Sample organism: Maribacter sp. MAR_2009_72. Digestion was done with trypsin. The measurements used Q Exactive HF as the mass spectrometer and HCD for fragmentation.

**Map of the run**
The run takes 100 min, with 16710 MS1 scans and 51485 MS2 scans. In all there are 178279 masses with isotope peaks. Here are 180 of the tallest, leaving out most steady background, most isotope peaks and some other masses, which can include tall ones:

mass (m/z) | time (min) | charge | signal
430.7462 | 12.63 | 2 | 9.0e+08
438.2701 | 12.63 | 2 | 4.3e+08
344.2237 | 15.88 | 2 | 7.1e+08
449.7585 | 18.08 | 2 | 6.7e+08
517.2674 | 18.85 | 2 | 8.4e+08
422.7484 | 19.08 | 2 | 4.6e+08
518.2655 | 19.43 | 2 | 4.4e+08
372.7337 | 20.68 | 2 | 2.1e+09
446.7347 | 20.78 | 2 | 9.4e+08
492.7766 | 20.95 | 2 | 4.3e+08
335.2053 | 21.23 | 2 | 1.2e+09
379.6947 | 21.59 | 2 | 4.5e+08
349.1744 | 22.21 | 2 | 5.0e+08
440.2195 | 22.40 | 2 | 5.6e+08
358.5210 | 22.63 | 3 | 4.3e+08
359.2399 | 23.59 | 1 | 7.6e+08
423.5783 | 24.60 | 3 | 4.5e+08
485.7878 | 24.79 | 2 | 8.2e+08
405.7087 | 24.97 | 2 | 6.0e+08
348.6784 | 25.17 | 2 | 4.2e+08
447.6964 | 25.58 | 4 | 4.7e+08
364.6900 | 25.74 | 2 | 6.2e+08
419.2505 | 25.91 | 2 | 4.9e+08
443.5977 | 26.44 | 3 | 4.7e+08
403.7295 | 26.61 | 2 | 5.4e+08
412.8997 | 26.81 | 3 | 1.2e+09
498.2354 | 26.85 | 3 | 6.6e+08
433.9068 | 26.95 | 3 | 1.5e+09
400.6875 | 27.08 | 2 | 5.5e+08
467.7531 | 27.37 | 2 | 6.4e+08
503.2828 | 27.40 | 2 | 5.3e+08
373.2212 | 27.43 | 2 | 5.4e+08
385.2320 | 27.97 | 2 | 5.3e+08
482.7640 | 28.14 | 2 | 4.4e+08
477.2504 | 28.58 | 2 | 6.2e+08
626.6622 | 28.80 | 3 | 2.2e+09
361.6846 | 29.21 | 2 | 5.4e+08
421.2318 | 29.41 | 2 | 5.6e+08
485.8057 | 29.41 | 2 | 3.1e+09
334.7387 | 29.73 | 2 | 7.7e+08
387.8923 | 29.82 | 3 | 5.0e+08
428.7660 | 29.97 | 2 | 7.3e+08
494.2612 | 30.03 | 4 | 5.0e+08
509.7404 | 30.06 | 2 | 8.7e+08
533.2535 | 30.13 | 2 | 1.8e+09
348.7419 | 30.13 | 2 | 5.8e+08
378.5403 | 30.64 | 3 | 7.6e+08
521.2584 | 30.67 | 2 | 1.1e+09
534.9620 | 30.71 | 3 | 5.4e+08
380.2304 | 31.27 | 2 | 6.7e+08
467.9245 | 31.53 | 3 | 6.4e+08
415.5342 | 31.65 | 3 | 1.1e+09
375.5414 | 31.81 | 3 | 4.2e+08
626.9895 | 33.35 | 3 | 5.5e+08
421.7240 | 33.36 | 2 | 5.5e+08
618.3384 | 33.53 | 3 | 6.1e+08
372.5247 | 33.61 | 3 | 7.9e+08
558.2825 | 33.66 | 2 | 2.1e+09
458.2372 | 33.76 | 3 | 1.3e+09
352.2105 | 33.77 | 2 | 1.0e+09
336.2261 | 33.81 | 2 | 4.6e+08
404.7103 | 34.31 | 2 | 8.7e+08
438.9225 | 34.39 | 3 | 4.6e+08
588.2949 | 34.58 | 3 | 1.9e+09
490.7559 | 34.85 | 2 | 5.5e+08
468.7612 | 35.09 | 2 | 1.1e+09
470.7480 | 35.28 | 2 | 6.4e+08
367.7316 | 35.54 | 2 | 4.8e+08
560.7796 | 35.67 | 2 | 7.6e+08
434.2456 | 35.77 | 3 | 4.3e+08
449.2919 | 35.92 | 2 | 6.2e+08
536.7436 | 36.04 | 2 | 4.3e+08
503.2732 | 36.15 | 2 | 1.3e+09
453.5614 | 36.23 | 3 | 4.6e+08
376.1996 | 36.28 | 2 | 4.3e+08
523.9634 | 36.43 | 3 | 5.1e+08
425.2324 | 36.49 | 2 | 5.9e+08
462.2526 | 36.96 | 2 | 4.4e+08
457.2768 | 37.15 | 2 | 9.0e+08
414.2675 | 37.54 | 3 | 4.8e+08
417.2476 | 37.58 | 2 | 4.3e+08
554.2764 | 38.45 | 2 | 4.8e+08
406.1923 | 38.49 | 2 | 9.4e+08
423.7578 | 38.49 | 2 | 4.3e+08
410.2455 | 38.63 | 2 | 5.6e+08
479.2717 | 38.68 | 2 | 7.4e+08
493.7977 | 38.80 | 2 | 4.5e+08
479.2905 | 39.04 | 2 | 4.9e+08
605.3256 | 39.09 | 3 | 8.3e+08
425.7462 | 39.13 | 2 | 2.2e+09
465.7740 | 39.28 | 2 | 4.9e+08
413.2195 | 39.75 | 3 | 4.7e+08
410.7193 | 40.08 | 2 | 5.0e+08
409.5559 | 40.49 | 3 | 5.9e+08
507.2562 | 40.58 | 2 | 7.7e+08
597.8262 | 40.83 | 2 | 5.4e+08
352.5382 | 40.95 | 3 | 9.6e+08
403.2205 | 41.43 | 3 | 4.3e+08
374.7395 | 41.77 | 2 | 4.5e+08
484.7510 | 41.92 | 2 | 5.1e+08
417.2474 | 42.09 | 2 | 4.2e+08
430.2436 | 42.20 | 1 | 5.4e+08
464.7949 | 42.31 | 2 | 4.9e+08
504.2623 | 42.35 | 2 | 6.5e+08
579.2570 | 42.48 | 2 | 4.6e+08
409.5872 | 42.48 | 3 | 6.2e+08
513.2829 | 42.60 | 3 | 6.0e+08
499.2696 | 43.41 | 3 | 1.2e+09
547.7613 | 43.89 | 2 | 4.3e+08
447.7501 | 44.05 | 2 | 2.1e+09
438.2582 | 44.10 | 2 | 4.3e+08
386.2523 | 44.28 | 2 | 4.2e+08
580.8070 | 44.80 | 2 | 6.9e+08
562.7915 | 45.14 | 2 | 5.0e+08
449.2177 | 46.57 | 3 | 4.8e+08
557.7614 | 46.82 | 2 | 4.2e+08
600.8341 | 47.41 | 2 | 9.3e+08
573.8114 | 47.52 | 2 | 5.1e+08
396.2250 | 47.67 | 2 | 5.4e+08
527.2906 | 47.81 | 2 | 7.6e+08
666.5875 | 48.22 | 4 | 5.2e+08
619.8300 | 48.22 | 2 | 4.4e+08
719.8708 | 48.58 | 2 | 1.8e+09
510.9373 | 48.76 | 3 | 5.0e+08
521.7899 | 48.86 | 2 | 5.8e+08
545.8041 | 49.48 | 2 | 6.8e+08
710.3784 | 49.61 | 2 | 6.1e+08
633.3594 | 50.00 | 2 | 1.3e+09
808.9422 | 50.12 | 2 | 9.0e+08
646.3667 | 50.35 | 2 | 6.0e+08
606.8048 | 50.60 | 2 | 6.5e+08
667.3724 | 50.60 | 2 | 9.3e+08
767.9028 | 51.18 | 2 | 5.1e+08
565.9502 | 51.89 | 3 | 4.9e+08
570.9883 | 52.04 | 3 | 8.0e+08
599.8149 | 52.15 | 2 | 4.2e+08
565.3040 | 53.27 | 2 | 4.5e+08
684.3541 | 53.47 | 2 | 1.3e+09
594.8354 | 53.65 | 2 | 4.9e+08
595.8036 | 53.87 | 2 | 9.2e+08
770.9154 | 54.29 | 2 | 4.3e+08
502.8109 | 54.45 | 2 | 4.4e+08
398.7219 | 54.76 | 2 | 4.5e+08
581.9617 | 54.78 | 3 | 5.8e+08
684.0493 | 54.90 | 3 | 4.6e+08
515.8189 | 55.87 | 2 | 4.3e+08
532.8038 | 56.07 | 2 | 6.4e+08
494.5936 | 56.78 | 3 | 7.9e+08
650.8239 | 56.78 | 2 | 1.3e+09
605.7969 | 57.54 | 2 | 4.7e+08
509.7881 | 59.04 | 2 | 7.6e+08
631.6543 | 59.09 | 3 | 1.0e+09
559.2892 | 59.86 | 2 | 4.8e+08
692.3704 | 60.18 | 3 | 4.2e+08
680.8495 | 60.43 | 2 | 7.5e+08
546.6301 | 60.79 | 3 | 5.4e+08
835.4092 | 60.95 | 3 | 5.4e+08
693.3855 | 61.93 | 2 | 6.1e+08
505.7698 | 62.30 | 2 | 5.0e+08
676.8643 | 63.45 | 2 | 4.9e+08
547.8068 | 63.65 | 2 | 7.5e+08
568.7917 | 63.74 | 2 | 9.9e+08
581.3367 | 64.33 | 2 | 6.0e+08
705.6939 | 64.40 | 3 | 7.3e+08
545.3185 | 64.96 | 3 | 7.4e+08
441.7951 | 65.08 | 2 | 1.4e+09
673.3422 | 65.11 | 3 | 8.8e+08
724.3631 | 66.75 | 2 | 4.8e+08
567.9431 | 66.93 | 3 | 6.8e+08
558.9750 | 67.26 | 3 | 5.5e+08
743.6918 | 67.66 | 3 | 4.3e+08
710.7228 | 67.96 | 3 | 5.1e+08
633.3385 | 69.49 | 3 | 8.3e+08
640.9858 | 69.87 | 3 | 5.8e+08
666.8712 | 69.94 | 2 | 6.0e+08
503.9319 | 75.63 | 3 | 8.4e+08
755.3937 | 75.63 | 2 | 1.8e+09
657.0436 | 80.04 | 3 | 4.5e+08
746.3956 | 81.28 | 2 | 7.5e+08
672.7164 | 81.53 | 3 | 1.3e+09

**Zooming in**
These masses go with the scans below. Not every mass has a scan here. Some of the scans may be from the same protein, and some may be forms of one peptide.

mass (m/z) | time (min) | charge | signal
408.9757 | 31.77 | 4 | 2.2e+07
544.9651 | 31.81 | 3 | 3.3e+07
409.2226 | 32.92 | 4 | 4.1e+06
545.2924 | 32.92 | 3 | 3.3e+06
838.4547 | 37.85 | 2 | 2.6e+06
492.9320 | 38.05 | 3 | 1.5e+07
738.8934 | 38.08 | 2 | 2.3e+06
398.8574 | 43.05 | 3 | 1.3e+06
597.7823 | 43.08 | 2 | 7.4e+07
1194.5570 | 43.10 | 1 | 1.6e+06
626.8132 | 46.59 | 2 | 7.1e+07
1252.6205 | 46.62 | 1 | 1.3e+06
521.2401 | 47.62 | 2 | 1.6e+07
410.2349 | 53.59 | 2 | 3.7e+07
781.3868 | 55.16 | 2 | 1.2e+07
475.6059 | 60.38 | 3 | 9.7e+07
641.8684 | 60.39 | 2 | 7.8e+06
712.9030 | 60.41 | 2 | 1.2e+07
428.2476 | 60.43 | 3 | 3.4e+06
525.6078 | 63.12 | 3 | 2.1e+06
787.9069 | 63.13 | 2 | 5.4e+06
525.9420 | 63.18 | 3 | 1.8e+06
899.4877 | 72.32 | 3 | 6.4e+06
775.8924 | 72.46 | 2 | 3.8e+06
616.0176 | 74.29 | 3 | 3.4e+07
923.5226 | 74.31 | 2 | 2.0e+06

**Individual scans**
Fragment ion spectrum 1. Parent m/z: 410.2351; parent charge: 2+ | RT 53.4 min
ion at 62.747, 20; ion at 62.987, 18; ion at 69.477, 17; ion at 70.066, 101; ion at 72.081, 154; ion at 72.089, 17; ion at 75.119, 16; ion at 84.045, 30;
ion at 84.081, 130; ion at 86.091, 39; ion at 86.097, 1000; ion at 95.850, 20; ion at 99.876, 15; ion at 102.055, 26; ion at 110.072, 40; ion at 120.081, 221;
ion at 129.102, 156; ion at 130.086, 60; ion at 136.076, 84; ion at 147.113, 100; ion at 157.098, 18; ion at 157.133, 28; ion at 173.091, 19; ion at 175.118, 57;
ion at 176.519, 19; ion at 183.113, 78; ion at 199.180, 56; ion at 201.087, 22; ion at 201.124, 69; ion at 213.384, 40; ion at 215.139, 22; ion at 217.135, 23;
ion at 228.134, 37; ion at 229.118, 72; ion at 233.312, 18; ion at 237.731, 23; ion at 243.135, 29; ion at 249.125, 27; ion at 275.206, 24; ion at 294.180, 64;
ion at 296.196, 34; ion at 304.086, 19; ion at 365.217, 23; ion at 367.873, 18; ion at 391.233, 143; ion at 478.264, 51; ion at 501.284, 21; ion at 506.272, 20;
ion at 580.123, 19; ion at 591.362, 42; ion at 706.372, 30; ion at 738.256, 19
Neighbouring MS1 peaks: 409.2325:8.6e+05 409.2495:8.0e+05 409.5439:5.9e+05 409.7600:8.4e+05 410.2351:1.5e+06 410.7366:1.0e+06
Peaks accounted for: imm P at 70.066, imm K-NH3 at 84.081, imm L/I at 86.097, imm F at 120.081, y1-H2O at 129.102, y1-NH3 at 130.086, y1 at 147.113, a2 at 201.124, b2 at 229.118, y2 at 294.180, y3 at 391.233, y4 at 478.264, y6 at 706.372
ID: LDLSPFK 50%; else LDISPFK 50%
Source protein: Sortilin N-terminal domain-containing protein (SAMN05192545_0989, A0ABY0U926, Maribacter dokdonensis)

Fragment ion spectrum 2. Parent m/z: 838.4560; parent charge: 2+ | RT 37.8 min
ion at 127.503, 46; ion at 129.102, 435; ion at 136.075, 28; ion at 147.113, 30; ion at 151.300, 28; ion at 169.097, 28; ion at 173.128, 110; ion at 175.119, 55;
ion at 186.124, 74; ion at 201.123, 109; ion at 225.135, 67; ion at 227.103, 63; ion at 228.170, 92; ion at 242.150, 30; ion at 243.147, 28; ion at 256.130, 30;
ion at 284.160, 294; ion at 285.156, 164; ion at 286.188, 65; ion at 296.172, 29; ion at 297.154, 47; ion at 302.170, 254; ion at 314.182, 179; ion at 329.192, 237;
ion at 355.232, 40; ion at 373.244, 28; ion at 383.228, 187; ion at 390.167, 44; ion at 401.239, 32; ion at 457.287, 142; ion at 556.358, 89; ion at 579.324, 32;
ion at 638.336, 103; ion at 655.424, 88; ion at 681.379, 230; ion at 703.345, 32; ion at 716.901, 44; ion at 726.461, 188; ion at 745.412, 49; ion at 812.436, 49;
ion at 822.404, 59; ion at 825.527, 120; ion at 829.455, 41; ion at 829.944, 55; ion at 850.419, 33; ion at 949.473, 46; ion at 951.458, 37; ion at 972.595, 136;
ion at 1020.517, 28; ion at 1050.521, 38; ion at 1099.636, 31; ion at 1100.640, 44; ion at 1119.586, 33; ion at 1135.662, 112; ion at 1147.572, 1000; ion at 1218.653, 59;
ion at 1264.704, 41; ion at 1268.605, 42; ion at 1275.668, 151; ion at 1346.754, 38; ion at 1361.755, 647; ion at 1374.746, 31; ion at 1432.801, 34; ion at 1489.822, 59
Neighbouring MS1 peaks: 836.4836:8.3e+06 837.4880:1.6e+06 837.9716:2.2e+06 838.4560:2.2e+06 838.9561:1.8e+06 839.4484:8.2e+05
Peaks accounted for: imm Y at 136.075, a2 at 173.128, y1 at 175.119, b2 at 201.123, b3-H2O at 284.160, b3 at 302.170, a4 at 373.244, b4-H2O at 383.228, b4 at 401.239, y4 at 579.324, y10++ at 638.336, y6 at 822.404, precursor-H2O++ at 829.455, precursor-NH3++ at 829.944, y7 at 951.458, y8 at 1050.521, y9 at 1147.572, y10 at 1275.668, y11 at 1374.746
ID: SLTVKPVENEYQLR 99%
Likely co-fragmented peptide: GKGAPEYFVAVVKPGR (2+), giving b2 at 186.124, b3 at 243.147, b4 at 314.182, y3 at 329.192, y4 at 457.287, y5 at 556.358, y6 at 655.424, b7 at 703.345, y7 at 726.461, y8 at 825.527, b9 at 949.473, y9 at 972.595, b10 at 1020.517, b11 at 1119.586, y10 at 1135.662, b12 at 1218.653, y11 at 1264.704, b13 at 1346.754, y12 at 1361.755, y13 at 1432.801, y14 at 1489.822

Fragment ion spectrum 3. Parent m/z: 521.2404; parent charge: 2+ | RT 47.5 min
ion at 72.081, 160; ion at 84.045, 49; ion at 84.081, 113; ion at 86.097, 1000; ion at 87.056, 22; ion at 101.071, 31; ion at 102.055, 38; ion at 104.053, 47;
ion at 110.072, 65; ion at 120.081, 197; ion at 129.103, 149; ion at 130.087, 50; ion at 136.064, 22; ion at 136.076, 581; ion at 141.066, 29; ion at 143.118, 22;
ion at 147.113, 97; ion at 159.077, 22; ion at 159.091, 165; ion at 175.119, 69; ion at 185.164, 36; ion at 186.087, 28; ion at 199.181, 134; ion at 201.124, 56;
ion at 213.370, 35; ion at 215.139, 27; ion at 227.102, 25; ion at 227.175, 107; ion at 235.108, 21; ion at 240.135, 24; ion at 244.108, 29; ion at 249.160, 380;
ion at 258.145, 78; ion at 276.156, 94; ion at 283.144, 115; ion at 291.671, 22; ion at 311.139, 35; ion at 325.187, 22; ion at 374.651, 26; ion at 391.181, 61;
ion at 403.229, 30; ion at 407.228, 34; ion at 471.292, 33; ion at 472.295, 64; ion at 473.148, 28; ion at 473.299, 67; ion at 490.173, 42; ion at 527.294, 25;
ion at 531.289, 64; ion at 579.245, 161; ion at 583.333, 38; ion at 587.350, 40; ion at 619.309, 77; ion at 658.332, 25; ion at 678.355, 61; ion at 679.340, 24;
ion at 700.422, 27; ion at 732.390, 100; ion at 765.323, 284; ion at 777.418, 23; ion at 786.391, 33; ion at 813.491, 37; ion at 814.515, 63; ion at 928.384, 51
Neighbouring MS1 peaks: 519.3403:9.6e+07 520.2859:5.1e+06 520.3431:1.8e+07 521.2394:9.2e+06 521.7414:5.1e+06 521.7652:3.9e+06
Peaks accounted for: imm E-H2O at 84.045, imm K-NH3 at 84.081, imm L/I at 86.097, imm E at 102.055, imm M at 104.053, y1-H2O at 129.103, y1-NH3 at 130.087, imm Y at 136.076, y1 at 147.113, imm W at 159.091, internal-WG at 244.108, a2 at 249.160, y2-H2O at 258.145, y2 at 276.156, y6-NH3++ at 374.651, y3 at 391.181, internal-WGMD at 490.173, y5 at 579.245, y6 at 765.323, y7 at 928.384
ID: IYWGMDEK 95%
Source protein: Sortilin N-terminal domain-containing protein (SAMN05192545_0989, A0ABY0U926, Maribacter dokdonensis)

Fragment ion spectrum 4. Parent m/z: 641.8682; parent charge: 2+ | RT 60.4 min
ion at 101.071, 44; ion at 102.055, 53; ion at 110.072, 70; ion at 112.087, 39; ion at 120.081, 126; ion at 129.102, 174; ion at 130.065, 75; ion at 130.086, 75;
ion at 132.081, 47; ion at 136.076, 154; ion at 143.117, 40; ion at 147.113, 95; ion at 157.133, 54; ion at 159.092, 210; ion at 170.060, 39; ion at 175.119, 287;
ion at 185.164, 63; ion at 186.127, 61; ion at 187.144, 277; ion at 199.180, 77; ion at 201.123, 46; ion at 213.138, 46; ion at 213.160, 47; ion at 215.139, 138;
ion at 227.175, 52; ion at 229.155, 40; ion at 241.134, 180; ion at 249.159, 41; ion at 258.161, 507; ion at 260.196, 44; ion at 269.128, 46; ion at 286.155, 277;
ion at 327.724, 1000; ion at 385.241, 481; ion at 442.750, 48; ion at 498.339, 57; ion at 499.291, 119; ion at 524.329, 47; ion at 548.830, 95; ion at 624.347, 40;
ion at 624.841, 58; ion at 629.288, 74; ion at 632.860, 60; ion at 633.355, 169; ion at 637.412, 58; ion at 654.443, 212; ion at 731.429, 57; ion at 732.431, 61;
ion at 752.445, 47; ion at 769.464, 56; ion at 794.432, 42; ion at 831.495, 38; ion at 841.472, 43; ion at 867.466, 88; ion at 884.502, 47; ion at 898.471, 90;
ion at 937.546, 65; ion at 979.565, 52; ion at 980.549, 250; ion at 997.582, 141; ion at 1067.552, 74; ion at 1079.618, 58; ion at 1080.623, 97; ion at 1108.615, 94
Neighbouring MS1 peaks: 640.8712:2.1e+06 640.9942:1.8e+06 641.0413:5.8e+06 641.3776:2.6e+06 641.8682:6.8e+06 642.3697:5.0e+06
Peaks accounted for: imm R-NH3 at 112.087, imm W at 159.092, y1 at 175.119, internal-VL-CO at 185.164, internal-VL at 213.160, a2 at 258.161, b2 at 286.155, y5++ at 327.724, y6++ at 385.241, y7++ at 442.750, y8++ at 499.291, y4-NH3 at 524.329, y9++ at 548.830, b5 at 629.288, precursor-H2O++ at 632.860, precursor-NH3++ at 633.355, y5-NH3 at 637.412, y5 at 654.443, y6-NH3 at 752.445, y6 at 769.464, y7-NH3 at 867.466, y7 at 884.502, b7 at 898.471, y8-H2O at 979.565, y8-NH3 at 980.549, y8 at 997.582, y9-NH3 at 1079.618, a9 at 1080.623, b9 at 1108.615
ID: WVLDDIRPLR 99%
Source protein: Sortilin N-terminal domain-containing protein (SAMN05192545_0989, A0ABY0U926, Maribacter dokdonensis)

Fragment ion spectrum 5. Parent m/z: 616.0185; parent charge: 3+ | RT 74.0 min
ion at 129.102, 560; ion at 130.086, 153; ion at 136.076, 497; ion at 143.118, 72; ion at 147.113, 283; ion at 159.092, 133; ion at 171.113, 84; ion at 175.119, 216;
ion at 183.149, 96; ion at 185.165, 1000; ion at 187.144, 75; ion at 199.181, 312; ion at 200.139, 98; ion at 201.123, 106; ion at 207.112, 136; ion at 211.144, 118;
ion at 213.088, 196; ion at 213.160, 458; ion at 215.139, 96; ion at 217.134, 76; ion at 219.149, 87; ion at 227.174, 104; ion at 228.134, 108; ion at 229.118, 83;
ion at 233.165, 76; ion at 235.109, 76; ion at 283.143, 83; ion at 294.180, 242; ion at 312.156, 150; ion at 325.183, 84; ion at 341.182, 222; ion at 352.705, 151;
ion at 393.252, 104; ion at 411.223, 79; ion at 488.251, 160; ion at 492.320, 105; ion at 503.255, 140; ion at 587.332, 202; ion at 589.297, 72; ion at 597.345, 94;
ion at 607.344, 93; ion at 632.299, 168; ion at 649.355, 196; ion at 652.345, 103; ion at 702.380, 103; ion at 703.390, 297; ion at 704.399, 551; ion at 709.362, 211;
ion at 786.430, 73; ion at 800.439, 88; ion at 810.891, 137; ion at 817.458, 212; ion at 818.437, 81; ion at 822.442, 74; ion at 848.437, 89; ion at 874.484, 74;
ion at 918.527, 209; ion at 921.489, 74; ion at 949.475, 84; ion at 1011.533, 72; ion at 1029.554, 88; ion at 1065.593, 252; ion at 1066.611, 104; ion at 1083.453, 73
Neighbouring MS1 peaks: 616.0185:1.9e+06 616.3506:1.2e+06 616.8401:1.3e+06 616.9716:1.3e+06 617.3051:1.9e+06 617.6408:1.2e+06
Peaks accounted for: y1-H2O at 129.102, y1-NH3 at 130.086, y1 at 147.113, internal-LP-CO at 183.149, a2 at 185.165, internal-TL-CO at 187.144, internal-IL-CO at 199.181, internal-LD-CO at 201.123, internal-LP at 211.144, internal-DP at 213.088, b2 at 213.160, internal-TL at 215.139, internal-IL at 227.174, internal-LD at 229.118, y2 at 294.180, internal-PDV at 312.156, internal-PDK at 341.182, y6++ at 352.705, y3 at 393.252, internal-PDVV at 411.223, internal-PDKF at 488.251, y4 at 492.320, internal-PDKFT at 589.297, y10++ at 597.345, y5 at 607.344, internal-PDKFTL at 702.380, y12++ at 703.390, y6 at 704.399, y14++ at 817.458, y8 at 918.527, b9-H2O at 1011.533, b9 at 1029.554, y9 at 1065.593
ID: VILDPDKFTLPDVVFK 99%

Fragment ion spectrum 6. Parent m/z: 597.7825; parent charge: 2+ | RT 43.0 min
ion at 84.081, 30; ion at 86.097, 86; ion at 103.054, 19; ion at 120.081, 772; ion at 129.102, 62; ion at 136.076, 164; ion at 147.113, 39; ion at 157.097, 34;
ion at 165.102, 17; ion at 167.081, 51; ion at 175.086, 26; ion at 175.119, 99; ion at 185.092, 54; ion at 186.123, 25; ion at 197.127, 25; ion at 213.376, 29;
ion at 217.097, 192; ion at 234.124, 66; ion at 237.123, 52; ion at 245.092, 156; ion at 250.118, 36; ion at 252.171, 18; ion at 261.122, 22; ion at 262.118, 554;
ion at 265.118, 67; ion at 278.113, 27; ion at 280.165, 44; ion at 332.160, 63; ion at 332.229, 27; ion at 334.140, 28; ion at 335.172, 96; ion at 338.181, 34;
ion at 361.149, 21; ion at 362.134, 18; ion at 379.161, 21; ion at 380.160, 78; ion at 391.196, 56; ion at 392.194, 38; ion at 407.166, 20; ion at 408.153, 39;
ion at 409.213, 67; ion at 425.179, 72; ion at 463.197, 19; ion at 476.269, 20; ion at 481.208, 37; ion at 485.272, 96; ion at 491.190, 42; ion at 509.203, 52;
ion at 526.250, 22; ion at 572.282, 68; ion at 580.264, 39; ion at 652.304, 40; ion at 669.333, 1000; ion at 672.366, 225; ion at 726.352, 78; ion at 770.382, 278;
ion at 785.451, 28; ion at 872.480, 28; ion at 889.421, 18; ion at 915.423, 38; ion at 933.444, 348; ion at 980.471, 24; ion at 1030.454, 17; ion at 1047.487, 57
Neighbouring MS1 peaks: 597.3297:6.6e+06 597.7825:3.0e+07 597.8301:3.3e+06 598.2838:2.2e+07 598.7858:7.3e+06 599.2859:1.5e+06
Peaks accounted for: imm F at 120.081, imm Y at 136.076, y1 at 175.119, a2 at 234.124, internal-YT-CO at 237.123, b2-NH3 at 245.092, internal-NY-CO at 250.118, internal-PY at 261.122, b2 at 262.118, internal-YT at 265.118, internal-NY at 278.113, internal-PYA at 332.160, y5++ at 335.172, y2 at 338.181, internal-NYT-H2O at 361.149, internal-NYT at 379.161, y3-NH3 at 392.194, b3-H2O at 407.166, b3-NH3 at 408.153, b3 at 425.179, b4-NH3 at 509.203, y4 at 572.282, y5-NH3 at 652.304, y5 at 669.333, y6 at 770.382, y7 at 933.444, y8-NH3 at 1030.454, y8 at 1047.487
ID: FNYTPYAYR 99%
Source protein: Sortilin N-terminal domain-containing protein (SAMN05192545_0989, A0ABY0U926, Maribacter dokdonensis)

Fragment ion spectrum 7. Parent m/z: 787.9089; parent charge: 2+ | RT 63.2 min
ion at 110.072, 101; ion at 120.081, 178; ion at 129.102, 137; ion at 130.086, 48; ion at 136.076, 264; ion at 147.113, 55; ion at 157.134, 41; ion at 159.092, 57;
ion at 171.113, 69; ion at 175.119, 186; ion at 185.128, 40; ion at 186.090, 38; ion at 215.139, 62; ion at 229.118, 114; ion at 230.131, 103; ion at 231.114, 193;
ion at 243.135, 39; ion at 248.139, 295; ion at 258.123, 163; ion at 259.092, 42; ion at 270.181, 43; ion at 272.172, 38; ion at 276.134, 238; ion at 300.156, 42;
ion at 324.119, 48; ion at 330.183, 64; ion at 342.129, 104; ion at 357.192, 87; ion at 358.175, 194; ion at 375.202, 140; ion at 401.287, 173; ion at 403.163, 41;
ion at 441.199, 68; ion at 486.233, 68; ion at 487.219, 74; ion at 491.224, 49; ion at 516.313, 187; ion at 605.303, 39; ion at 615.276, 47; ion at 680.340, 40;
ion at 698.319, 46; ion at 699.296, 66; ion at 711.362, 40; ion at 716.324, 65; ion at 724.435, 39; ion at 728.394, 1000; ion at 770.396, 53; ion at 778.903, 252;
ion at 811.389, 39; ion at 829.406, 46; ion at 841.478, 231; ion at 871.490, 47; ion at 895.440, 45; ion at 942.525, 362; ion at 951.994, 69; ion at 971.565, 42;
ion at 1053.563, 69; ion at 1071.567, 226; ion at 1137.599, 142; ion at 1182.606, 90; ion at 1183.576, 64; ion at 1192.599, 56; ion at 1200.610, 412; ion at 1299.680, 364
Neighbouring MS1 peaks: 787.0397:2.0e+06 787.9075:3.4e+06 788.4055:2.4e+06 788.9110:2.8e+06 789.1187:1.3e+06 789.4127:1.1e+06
Peaks accounted for: imm F at 120.081, y1 at 175.119, internal-TI at 215.139, internal-VE at 229.118, a2 at 248.139, b2-H2O at 258.123, internal-EE at 259.092, b2 at 276.134, b3-H2O at 357.192, b3-NH3 at 358.175, b3 at 375.202, y3 at 401.287, internal-IPDD at 441.199, b4-H2O at 486.233, b4-NH3 at 487.219, y4 at 516.313, b5-H2O at 615.276, y6-NH3 at 711.362, b6-H2O at 716.324, y6 at 728.394, precursor-H2O++ at 778.903, b7-H2O at 829.406, y7 at 841.478, y8 at 942.525, y9-H2O at 1053.563, y9 at 1071.567, y10-H2O at 1182.606, y10-NH3 at 1183.576, y10 at 1200.610, y11 at 1299.680
ID: QFVEETIPDDILR 99%

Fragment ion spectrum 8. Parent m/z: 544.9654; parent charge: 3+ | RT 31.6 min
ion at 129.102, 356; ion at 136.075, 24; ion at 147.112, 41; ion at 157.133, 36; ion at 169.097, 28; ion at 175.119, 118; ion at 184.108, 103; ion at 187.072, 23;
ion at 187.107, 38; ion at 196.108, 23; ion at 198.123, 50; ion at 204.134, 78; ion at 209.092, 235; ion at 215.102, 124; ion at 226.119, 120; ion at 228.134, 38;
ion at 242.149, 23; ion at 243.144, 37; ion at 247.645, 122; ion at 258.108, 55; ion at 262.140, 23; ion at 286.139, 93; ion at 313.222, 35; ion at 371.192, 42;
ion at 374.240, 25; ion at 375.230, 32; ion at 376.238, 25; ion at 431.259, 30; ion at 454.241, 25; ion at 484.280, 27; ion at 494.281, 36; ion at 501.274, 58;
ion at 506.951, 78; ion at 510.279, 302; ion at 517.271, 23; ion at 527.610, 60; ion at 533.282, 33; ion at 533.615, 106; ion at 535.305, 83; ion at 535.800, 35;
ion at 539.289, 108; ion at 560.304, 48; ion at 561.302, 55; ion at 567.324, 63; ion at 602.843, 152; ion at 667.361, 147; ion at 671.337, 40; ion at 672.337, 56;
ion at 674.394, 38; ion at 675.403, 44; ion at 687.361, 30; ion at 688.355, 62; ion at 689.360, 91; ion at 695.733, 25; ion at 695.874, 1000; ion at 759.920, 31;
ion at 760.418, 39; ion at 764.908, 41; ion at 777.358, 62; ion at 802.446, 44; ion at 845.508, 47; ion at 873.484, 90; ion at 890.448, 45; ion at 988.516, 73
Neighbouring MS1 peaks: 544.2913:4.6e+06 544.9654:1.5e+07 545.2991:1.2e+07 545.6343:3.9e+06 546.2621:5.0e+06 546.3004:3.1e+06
Peaks accounted for: imm Y at 136.075, y1 at 175.119, internal-GE at 187.072, b2-NH3 at 226.119, b2 at 243.144, y3++ at 247.645, internal-GEA at 258.108, internal-GEAL at 371.192, y7++ at 454.241, y3 at 494.281, y13+++ at 506.951, precursor-NH3+++ at 539.289, b11-H2O++ at 561.302, y9++ at 567.324, y10++ at 602.843, y11++ at 667.361, y12-NH3++ at 687.361, y12++ at 695.874, y13++ at 759.920, y13++ isotope at 760.418, y6-NH3 at 777.358, y7-NH3 at 890.448
ID: NKGEALLIANDYRR 99%
Source protein: Sortilin N-terminal domain-containing protein (SAMN05192545_0989, A0ABY0U926, Maribacter dokdonensis)

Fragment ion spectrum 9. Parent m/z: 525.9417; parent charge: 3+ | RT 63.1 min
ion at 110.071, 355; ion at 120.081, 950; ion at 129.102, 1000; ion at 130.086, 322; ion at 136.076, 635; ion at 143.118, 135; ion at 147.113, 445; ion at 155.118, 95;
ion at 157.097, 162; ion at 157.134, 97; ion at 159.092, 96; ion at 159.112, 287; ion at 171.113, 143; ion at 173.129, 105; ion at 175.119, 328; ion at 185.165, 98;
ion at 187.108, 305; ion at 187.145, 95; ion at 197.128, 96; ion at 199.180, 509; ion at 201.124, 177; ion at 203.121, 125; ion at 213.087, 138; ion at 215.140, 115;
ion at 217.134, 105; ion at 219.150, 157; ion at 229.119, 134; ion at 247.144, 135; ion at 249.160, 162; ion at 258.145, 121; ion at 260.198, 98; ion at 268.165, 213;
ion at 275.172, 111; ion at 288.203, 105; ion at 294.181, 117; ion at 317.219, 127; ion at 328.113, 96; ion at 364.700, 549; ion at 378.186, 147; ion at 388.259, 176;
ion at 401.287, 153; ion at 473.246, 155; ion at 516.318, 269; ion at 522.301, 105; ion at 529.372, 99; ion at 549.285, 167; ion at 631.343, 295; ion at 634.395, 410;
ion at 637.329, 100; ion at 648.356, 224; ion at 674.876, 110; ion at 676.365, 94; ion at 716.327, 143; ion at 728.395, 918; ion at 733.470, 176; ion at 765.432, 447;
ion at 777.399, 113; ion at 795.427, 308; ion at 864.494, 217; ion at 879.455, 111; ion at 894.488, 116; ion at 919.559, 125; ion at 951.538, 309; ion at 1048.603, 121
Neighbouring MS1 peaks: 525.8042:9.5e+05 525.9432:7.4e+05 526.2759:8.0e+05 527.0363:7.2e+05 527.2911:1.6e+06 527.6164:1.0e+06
Peaks accounted for: imm F at 120.081, y1 at 175.119, y2 at 288.203, internal-PDD at 328.113, y6++ at 364.700, y3 at 401.287, y4 at 516.318, y5 at 631.343, b6-H2O at 716.327, y6 at 728.395
ID: QFVEETIPDDILR with an M+1 precursor 99%

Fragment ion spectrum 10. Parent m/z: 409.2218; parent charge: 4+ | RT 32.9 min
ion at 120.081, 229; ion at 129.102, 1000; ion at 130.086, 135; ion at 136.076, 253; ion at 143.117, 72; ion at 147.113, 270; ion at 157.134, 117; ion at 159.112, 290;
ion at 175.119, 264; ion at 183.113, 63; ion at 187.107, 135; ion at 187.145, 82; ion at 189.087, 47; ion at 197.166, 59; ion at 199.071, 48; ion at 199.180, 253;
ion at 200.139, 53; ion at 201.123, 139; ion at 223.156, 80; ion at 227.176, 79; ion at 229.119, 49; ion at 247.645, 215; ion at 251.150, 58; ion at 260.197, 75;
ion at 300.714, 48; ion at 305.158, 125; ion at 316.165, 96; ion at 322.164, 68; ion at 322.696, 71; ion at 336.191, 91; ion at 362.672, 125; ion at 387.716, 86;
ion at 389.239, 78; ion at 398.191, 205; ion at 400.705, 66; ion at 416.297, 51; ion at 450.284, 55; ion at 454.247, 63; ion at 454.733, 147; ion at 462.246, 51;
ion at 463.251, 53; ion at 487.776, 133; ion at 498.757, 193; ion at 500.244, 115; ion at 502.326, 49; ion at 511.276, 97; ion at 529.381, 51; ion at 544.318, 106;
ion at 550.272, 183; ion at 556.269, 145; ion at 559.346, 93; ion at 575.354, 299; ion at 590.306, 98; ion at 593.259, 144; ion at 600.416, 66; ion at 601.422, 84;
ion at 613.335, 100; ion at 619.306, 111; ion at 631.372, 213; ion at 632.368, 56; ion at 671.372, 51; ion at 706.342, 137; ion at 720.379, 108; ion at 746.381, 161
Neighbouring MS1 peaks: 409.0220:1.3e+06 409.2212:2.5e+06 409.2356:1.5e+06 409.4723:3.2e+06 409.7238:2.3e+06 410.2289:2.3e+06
Against scan 8, the neutral mass is about 0.98 Da heavier. Recurring here: scan 8's y1 and y3++. Shifted by that mass, divided by the ion's charge: that scan's y7++ to 454.733.
Peaks accounted for: imm Y at 136.076, y1 at 175.119, y3++ at 247.645, y4++ at 305.158, y5++ at 362.672, y6++ at 398.191, y7++ at 454.733, b5 at 500.244, y8++ at 511.276, b6 at 613.335
ID: NKGEALLIAN[+0.9840]DYRR 98%
Source protein: Sortilin N-terminal domain-containing protein (SAMN05192545_0989, A0ABY0U926, Maribacter dokdonensis)

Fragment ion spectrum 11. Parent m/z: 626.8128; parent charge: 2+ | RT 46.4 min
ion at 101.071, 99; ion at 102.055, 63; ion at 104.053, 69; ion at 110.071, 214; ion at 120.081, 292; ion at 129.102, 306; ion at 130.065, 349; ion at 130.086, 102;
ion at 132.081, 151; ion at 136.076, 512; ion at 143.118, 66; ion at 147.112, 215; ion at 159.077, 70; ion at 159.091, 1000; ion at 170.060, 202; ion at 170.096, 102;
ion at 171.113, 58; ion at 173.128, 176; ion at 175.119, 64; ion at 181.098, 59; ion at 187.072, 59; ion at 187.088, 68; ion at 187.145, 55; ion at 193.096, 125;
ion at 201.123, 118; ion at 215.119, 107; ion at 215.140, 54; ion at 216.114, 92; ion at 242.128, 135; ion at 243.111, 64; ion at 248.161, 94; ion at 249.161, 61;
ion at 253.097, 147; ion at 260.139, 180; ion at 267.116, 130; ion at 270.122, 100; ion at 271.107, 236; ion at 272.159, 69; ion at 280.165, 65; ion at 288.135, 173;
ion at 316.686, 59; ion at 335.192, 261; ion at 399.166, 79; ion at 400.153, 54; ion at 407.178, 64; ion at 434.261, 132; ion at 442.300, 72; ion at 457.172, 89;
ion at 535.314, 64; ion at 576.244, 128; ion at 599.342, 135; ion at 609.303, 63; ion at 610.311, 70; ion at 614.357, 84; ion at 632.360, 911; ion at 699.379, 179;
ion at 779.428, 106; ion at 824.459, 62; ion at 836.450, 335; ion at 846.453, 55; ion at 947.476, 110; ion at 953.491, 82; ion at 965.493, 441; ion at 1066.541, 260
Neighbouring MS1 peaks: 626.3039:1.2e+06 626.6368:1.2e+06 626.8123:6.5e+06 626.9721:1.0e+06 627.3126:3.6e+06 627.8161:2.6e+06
Peaks accounted for: imm E at 102.055, imm F at 120.081, y1-H2O at 129.102, y1-NH3 at 130.086, y1 at 147.112, internal-EG-CO at 159.077, imm W at 159.091, internal-TV-CO at 173.128, internal-EG at 187.072, internal-TV at 201.123, y2 at 248.161, a2 at 260.139, b2-H2O at 270.122, b2 at 288.135, y6++ at 316.686, y3 at 335.192, b3-H2O at 399.166, y4 at 434.261, y5 at 535.314, y6-H2O at 614.357, y6 at 632.360, y7 at 779.428, y8 at 836.450, y9-H2O at 947.476, y9 at 965.493, y10 at 1066.541
ID: WTEGFPTVSTK 99%
Source protein: Sortilin N-terminal domain-containing protein (SAMN05192545_0989, A0ABY0U926, Maribacter dokdonensis)

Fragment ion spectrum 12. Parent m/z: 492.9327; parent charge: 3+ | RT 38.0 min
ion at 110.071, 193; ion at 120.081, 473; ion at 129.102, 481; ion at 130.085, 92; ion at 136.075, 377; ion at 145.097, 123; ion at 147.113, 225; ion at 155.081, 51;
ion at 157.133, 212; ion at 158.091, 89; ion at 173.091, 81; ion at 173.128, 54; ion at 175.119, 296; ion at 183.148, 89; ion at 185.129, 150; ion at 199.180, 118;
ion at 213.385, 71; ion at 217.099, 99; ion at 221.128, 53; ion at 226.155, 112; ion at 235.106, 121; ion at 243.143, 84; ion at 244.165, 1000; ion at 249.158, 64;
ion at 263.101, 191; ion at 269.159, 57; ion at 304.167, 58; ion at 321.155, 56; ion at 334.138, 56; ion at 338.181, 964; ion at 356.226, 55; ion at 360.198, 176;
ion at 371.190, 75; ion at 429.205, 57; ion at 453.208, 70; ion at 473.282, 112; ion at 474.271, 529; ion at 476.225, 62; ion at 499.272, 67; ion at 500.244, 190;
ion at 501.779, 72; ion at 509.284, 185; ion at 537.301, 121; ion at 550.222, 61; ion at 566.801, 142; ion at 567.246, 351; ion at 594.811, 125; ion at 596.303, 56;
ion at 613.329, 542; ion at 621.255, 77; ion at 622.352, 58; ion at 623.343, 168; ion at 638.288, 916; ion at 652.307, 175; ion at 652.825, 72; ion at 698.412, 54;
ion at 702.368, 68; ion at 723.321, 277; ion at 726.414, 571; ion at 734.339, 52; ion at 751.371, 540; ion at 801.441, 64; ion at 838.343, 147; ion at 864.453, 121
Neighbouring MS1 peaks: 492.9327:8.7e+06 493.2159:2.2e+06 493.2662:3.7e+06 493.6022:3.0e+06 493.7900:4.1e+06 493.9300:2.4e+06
Relative to scan 8, the neutral mass is about 156.10 Da lighter. The peaks in common include that scan's b2 and y1. Moved by the same mass: scan 8's y3 to 338.181 (y2 here).
Peaks accounted for: imm Y at 136.075, internal-AL-CO at 157.133, y1-NH3 at 158.091, y1 at 175.119, internal-AL at 185.129, b2 at 243.143, y2-NH3 at 321.155, y2 at 338.181, internal-GEAL at 371.190, b4 at 429.205, y3 at 453.208, b5 at 500.244, y4-NH3 at 550.222, y4 at 567.246, b6-NH3 at 596.303, b6 at 613.329, y5-NH3 at 621.255, y5 at 638.288, b7 at 726.414, y6-NH3 at 734.339, y6 at 751.371, y7 at 864.453
ID: NKGEALLIANDYR 99%
Source protein: Sortilin N-terminal domain-containing protein (SAMN05192545_0989, A0ABY0U926, Maribacter dokdonensis)

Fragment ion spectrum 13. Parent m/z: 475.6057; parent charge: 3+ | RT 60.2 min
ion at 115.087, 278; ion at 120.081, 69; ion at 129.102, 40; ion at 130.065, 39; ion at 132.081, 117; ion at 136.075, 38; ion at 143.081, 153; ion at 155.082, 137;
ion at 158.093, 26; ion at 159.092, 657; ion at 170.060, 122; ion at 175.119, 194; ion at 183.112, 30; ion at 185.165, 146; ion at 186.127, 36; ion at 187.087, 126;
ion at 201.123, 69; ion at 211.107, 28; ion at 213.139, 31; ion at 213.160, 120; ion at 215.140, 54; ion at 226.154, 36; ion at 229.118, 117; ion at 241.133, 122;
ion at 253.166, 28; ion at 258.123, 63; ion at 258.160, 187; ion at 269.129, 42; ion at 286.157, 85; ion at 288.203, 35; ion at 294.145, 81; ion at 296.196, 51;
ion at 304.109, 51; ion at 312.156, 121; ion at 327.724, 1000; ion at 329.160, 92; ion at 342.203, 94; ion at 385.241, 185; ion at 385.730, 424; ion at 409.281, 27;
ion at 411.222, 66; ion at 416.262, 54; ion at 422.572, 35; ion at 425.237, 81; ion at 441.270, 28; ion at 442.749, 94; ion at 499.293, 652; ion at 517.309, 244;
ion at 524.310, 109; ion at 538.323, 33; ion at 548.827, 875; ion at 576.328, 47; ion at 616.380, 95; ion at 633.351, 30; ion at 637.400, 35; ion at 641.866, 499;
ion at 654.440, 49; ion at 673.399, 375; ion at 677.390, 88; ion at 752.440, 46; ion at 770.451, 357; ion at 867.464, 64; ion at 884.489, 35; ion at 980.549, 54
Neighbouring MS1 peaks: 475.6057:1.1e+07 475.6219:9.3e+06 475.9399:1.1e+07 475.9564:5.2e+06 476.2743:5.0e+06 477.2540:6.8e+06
Relative to scan 4, the neutral mass is about 142.07 Da heavier. The two peak together, so the shorter may have broken off the longer in the ion source. Shared peaks include that scan's y1, y5, y5++, y6++, y7, y7++, y8++ and y9++.
Peaks accounted for: a2 at 115.087, b2 at 143.081, y1-NH3 at 158.093, imm W at 159.092, y1 at 175.119, internal-LD-CO at 201.123, internal-LD at 229.118, internal-AW at 258.123, internal-WV-CO at 258.160, internal-WV at 286.157, y2 at 288.203, y5++ at 327.724, b3 at 329.160, y6++ at 385.241, y7++ at 442.749, y8++ at 499.293, y9++ at 548.827, y10-NH3++ at 633.351, y10++ at 641.866, y5 at 654.440, y11++ at 677.390, y6-NH3 at 752.440, y7-NH3 at 867.464, y7 at 884.489, y8-NH3 at 980.549
ID: AAWVLDDIRPLR 99%
Source protein: Sortilin N-terminal domain-containing protein (SAMN05192545_0989, A0ABY0U926, Maribacter dokdonensis)
Likely co-fragmented peptide: IVEVTIPGVTQLR (3+), giving b2 at 213.160, b3 at 342.203, y3 at 416.262, b4 at 441.270, y4 at 517.309, y5 at 616.380, y6 at 673.399, y7 at 770.451

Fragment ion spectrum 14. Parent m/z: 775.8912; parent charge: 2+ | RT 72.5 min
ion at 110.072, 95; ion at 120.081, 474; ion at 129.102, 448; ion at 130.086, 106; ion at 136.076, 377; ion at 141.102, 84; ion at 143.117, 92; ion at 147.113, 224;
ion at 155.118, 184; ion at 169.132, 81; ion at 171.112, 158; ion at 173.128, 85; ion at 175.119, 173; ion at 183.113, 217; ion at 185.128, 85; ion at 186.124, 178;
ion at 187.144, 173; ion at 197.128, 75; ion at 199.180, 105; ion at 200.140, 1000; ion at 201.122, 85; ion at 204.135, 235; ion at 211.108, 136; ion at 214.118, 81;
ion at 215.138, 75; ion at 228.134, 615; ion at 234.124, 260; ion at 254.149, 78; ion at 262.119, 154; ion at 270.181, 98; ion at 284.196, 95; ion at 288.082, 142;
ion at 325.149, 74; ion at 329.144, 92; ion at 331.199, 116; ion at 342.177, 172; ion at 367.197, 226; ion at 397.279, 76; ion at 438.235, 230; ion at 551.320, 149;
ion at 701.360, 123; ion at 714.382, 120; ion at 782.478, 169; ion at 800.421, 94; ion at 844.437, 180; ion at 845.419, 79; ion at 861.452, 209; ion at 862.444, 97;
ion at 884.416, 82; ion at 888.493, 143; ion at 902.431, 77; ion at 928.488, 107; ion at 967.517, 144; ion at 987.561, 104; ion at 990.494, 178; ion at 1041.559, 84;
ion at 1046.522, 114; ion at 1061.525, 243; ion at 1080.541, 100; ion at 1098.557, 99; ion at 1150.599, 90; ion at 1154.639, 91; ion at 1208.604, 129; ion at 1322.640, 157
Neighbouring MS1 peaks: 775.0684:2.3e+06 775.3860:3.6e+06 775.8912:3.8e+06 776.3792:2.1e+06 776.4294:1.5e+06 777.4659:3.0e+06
Peaks accounted for: imm F at 120.081, y1-H2O at 129.102, y1-NH3 at 130.086, imm Y at 136.076, y1 at 147.113, internal-LA at 185.128, y2-H2O at 186.124, a2 at 200.140, y2 at 204.135, b2-NH3 at 211.108, b2 at 228.134, internal-NF-CO at 234.124, internal-NF at 262.119, b3-NH3 at 325.149, b3 at 342.177, y3 at 367.197, y4 at 438.235, y5 at 551.320, y6 at 714.382, y7 at 861.452, y8 at 990.494, y9 at 1061.525, y10 at 1208.604, y11 at 1322.640
ID: NLNFAEFYLAYGK with an M+1 precursor 99%

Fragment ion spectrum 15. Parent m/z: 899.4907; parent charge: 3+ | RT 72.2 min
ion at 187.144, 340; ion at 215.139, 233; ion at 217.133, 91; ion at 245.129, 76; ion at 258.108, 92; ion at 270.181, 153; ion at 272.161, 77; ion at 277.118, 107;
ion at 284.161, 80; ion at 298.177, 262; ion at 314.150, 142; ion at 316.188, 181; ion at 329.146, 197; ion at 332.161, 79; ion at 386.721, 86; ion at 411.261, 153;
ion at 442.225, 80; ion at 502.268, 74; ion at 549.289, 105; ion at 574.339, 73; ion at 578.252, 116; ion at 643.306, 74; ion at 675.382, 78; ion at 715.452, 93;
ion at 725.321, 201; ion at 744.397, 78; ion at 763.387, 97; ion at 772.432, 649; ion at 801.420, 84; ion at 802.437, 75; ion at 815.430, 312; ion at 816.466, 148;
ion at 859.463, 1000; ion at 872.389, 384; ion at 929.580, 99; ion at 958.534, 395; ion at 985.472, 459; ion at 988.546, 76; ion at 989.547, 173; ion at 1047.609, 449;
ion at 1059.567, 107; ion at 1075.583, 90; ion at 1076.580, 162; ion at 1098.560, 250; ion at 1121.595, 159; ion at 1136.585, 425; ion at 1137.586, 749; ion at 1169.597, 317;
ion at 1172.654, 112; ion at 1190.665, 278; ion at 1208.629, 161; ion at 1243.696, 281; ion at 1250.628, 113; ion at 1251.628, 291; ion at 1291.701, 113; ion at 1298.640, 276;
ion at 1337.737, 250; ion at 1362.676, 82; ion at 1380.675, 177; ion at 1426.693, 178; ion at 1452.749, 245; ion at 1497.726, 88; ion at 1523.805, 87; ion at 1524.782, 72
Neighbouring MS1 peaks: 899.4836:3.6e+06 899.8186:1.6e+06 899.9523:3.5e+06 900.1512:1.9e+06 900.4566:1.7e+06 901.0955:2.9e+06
Peaks accounted for: a2 at 187.144, b2 at 215.139, internal-VSP at 284.161, b3-H2O at 298.177, internal-PFS-H2O at 314.150, b3 at 316.188, internal-PFS at 332.161, y7++ at 386.721, b4-H2O at 411.261, internal-PEFK at 502.268, y5 at 574.339, y6 at 675.382, internal-PEFKEI at 744.397, y7 at 772.432, b7 at 802.437, y8 at 859.463, y9 at 958.534, b9 at 1059.567, y10 at 1121.595, b10 at 1172.654, y11 at 1208.629, b11 at 1243.696, y13 at 1452.749, y14 at 1523.805
ID: TITLPEFKEIAPFSYVSPTGQITR with an M+1 precursor 99%

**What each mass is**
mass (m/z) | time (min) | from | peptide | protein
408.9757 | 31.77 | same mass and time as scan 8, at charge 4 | NKGEALLIANDYRR | Sortilin N-terminal domain-containing protein (A0ABY0U926)
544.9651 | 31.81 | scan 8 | NKGEALLIANDYRR | Sortilin N-terminal domain-containing protein (A0ABY0U926)
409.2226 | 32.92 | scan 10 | NKGEALLIAN[+0.9840]DYRR | Sortilin N-terminal domain-containing protein (A0ABY0U926)
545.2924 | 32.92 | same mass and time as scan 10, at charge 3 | NKGEALLIAN[+0.9840]DYRR | Sortilin N-terminal domain-containing protein (A0ABY0U926)
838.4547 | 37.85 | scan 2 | SLTVKPVENEYQLR | -
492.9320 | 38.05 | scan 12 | NKGEALLIANDYR | Sortilin N-terminal domain-containing protein (A0ABY0U926)
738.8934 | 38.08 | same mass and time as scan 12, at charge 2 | NKGEALLIANDYR | Sortilin N-terminal domain-containing protein (A0ABY0U926)
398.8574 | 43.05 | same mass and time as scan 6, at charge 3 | FNYTPYAYR | Sortilin N-terminal domain-containing protein (A0ABY0U926)
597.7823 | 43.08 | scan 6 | FNYTPYAYR | Sortilin N-terminal domain-containing protein (A0ABY0U926)
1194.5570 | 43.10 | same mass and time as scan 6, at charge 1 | FNYTPYAYR | Sortilin N-terminal domain-containing protein (A0ABY0U926)
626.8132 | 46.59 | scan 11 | WTEGFPTVSTK | Sortilin N-terminal domain-containing protein (A0ABY0U926)
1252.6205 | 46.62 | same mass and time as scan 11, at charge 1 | WTEGFPTVSTK | Sortilin N-terminal domain-containing protein (A0ABY0U926)
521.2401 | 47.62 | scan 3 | IYWGMDEK | Sortilin N-terminal domain-containing protein (A0ABY0U926)
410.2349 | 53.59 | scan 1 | LDLSPFK (I or L uncertain) | Sortilin N-terminal domain-containing protein (A0ABY0U926)
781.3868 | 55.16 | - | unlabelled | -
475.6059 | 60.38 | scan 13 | AAWVLDDIRPLR | Sortilin N-terminal domain-containing protein (A0ABY0U926)
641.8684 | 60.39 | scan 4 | WVLDDIRPLR | Sortilin N-terminal domain-containing protein (A0ABY0U926)
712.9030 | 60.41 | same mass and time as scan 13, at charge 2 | AAWVLDDIRPLR | Sortilin N-terminal domain-containing protein (A0ABY0U926)
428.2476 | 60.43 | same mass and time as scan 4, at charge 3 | WVLDDIRPLR | Sortilin N-terminal domain-containing protein (A0ABY0U926)
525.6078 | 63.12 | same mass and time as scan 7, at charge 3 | QFVEETIPDDILR | -
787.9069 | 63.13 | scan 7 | QFVEETIPDDILR | -
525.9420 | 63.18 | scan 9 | QFVEETIPDDILR with an M+1 precursor | -
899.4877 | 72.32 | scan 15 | TITLPEFKEIAPFSYVSPTGQITR with an M+1 precursor | -
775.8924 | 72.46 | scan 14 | NLNFAEFYLAYGK with an M+1 precursor | -
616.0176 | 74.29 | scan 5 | VILDPDKFTLPDVVFK | -
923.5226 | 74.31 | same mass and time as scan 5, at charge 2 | VILDPDKFTLPDVVFK | -

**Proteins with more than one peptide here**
- Scans 1, 3, 4, 6, 8, 10, 11, 12 and 13: 8 peptides of Sortilin N-terminal domain-containing protein (SAMN05192545_0989, A0ABY0U926, Maribacter dokdonensis). These scans cover residues 616-638, 693-703, 722-733, 858-865 and 1064-1070 of its 1078 residues.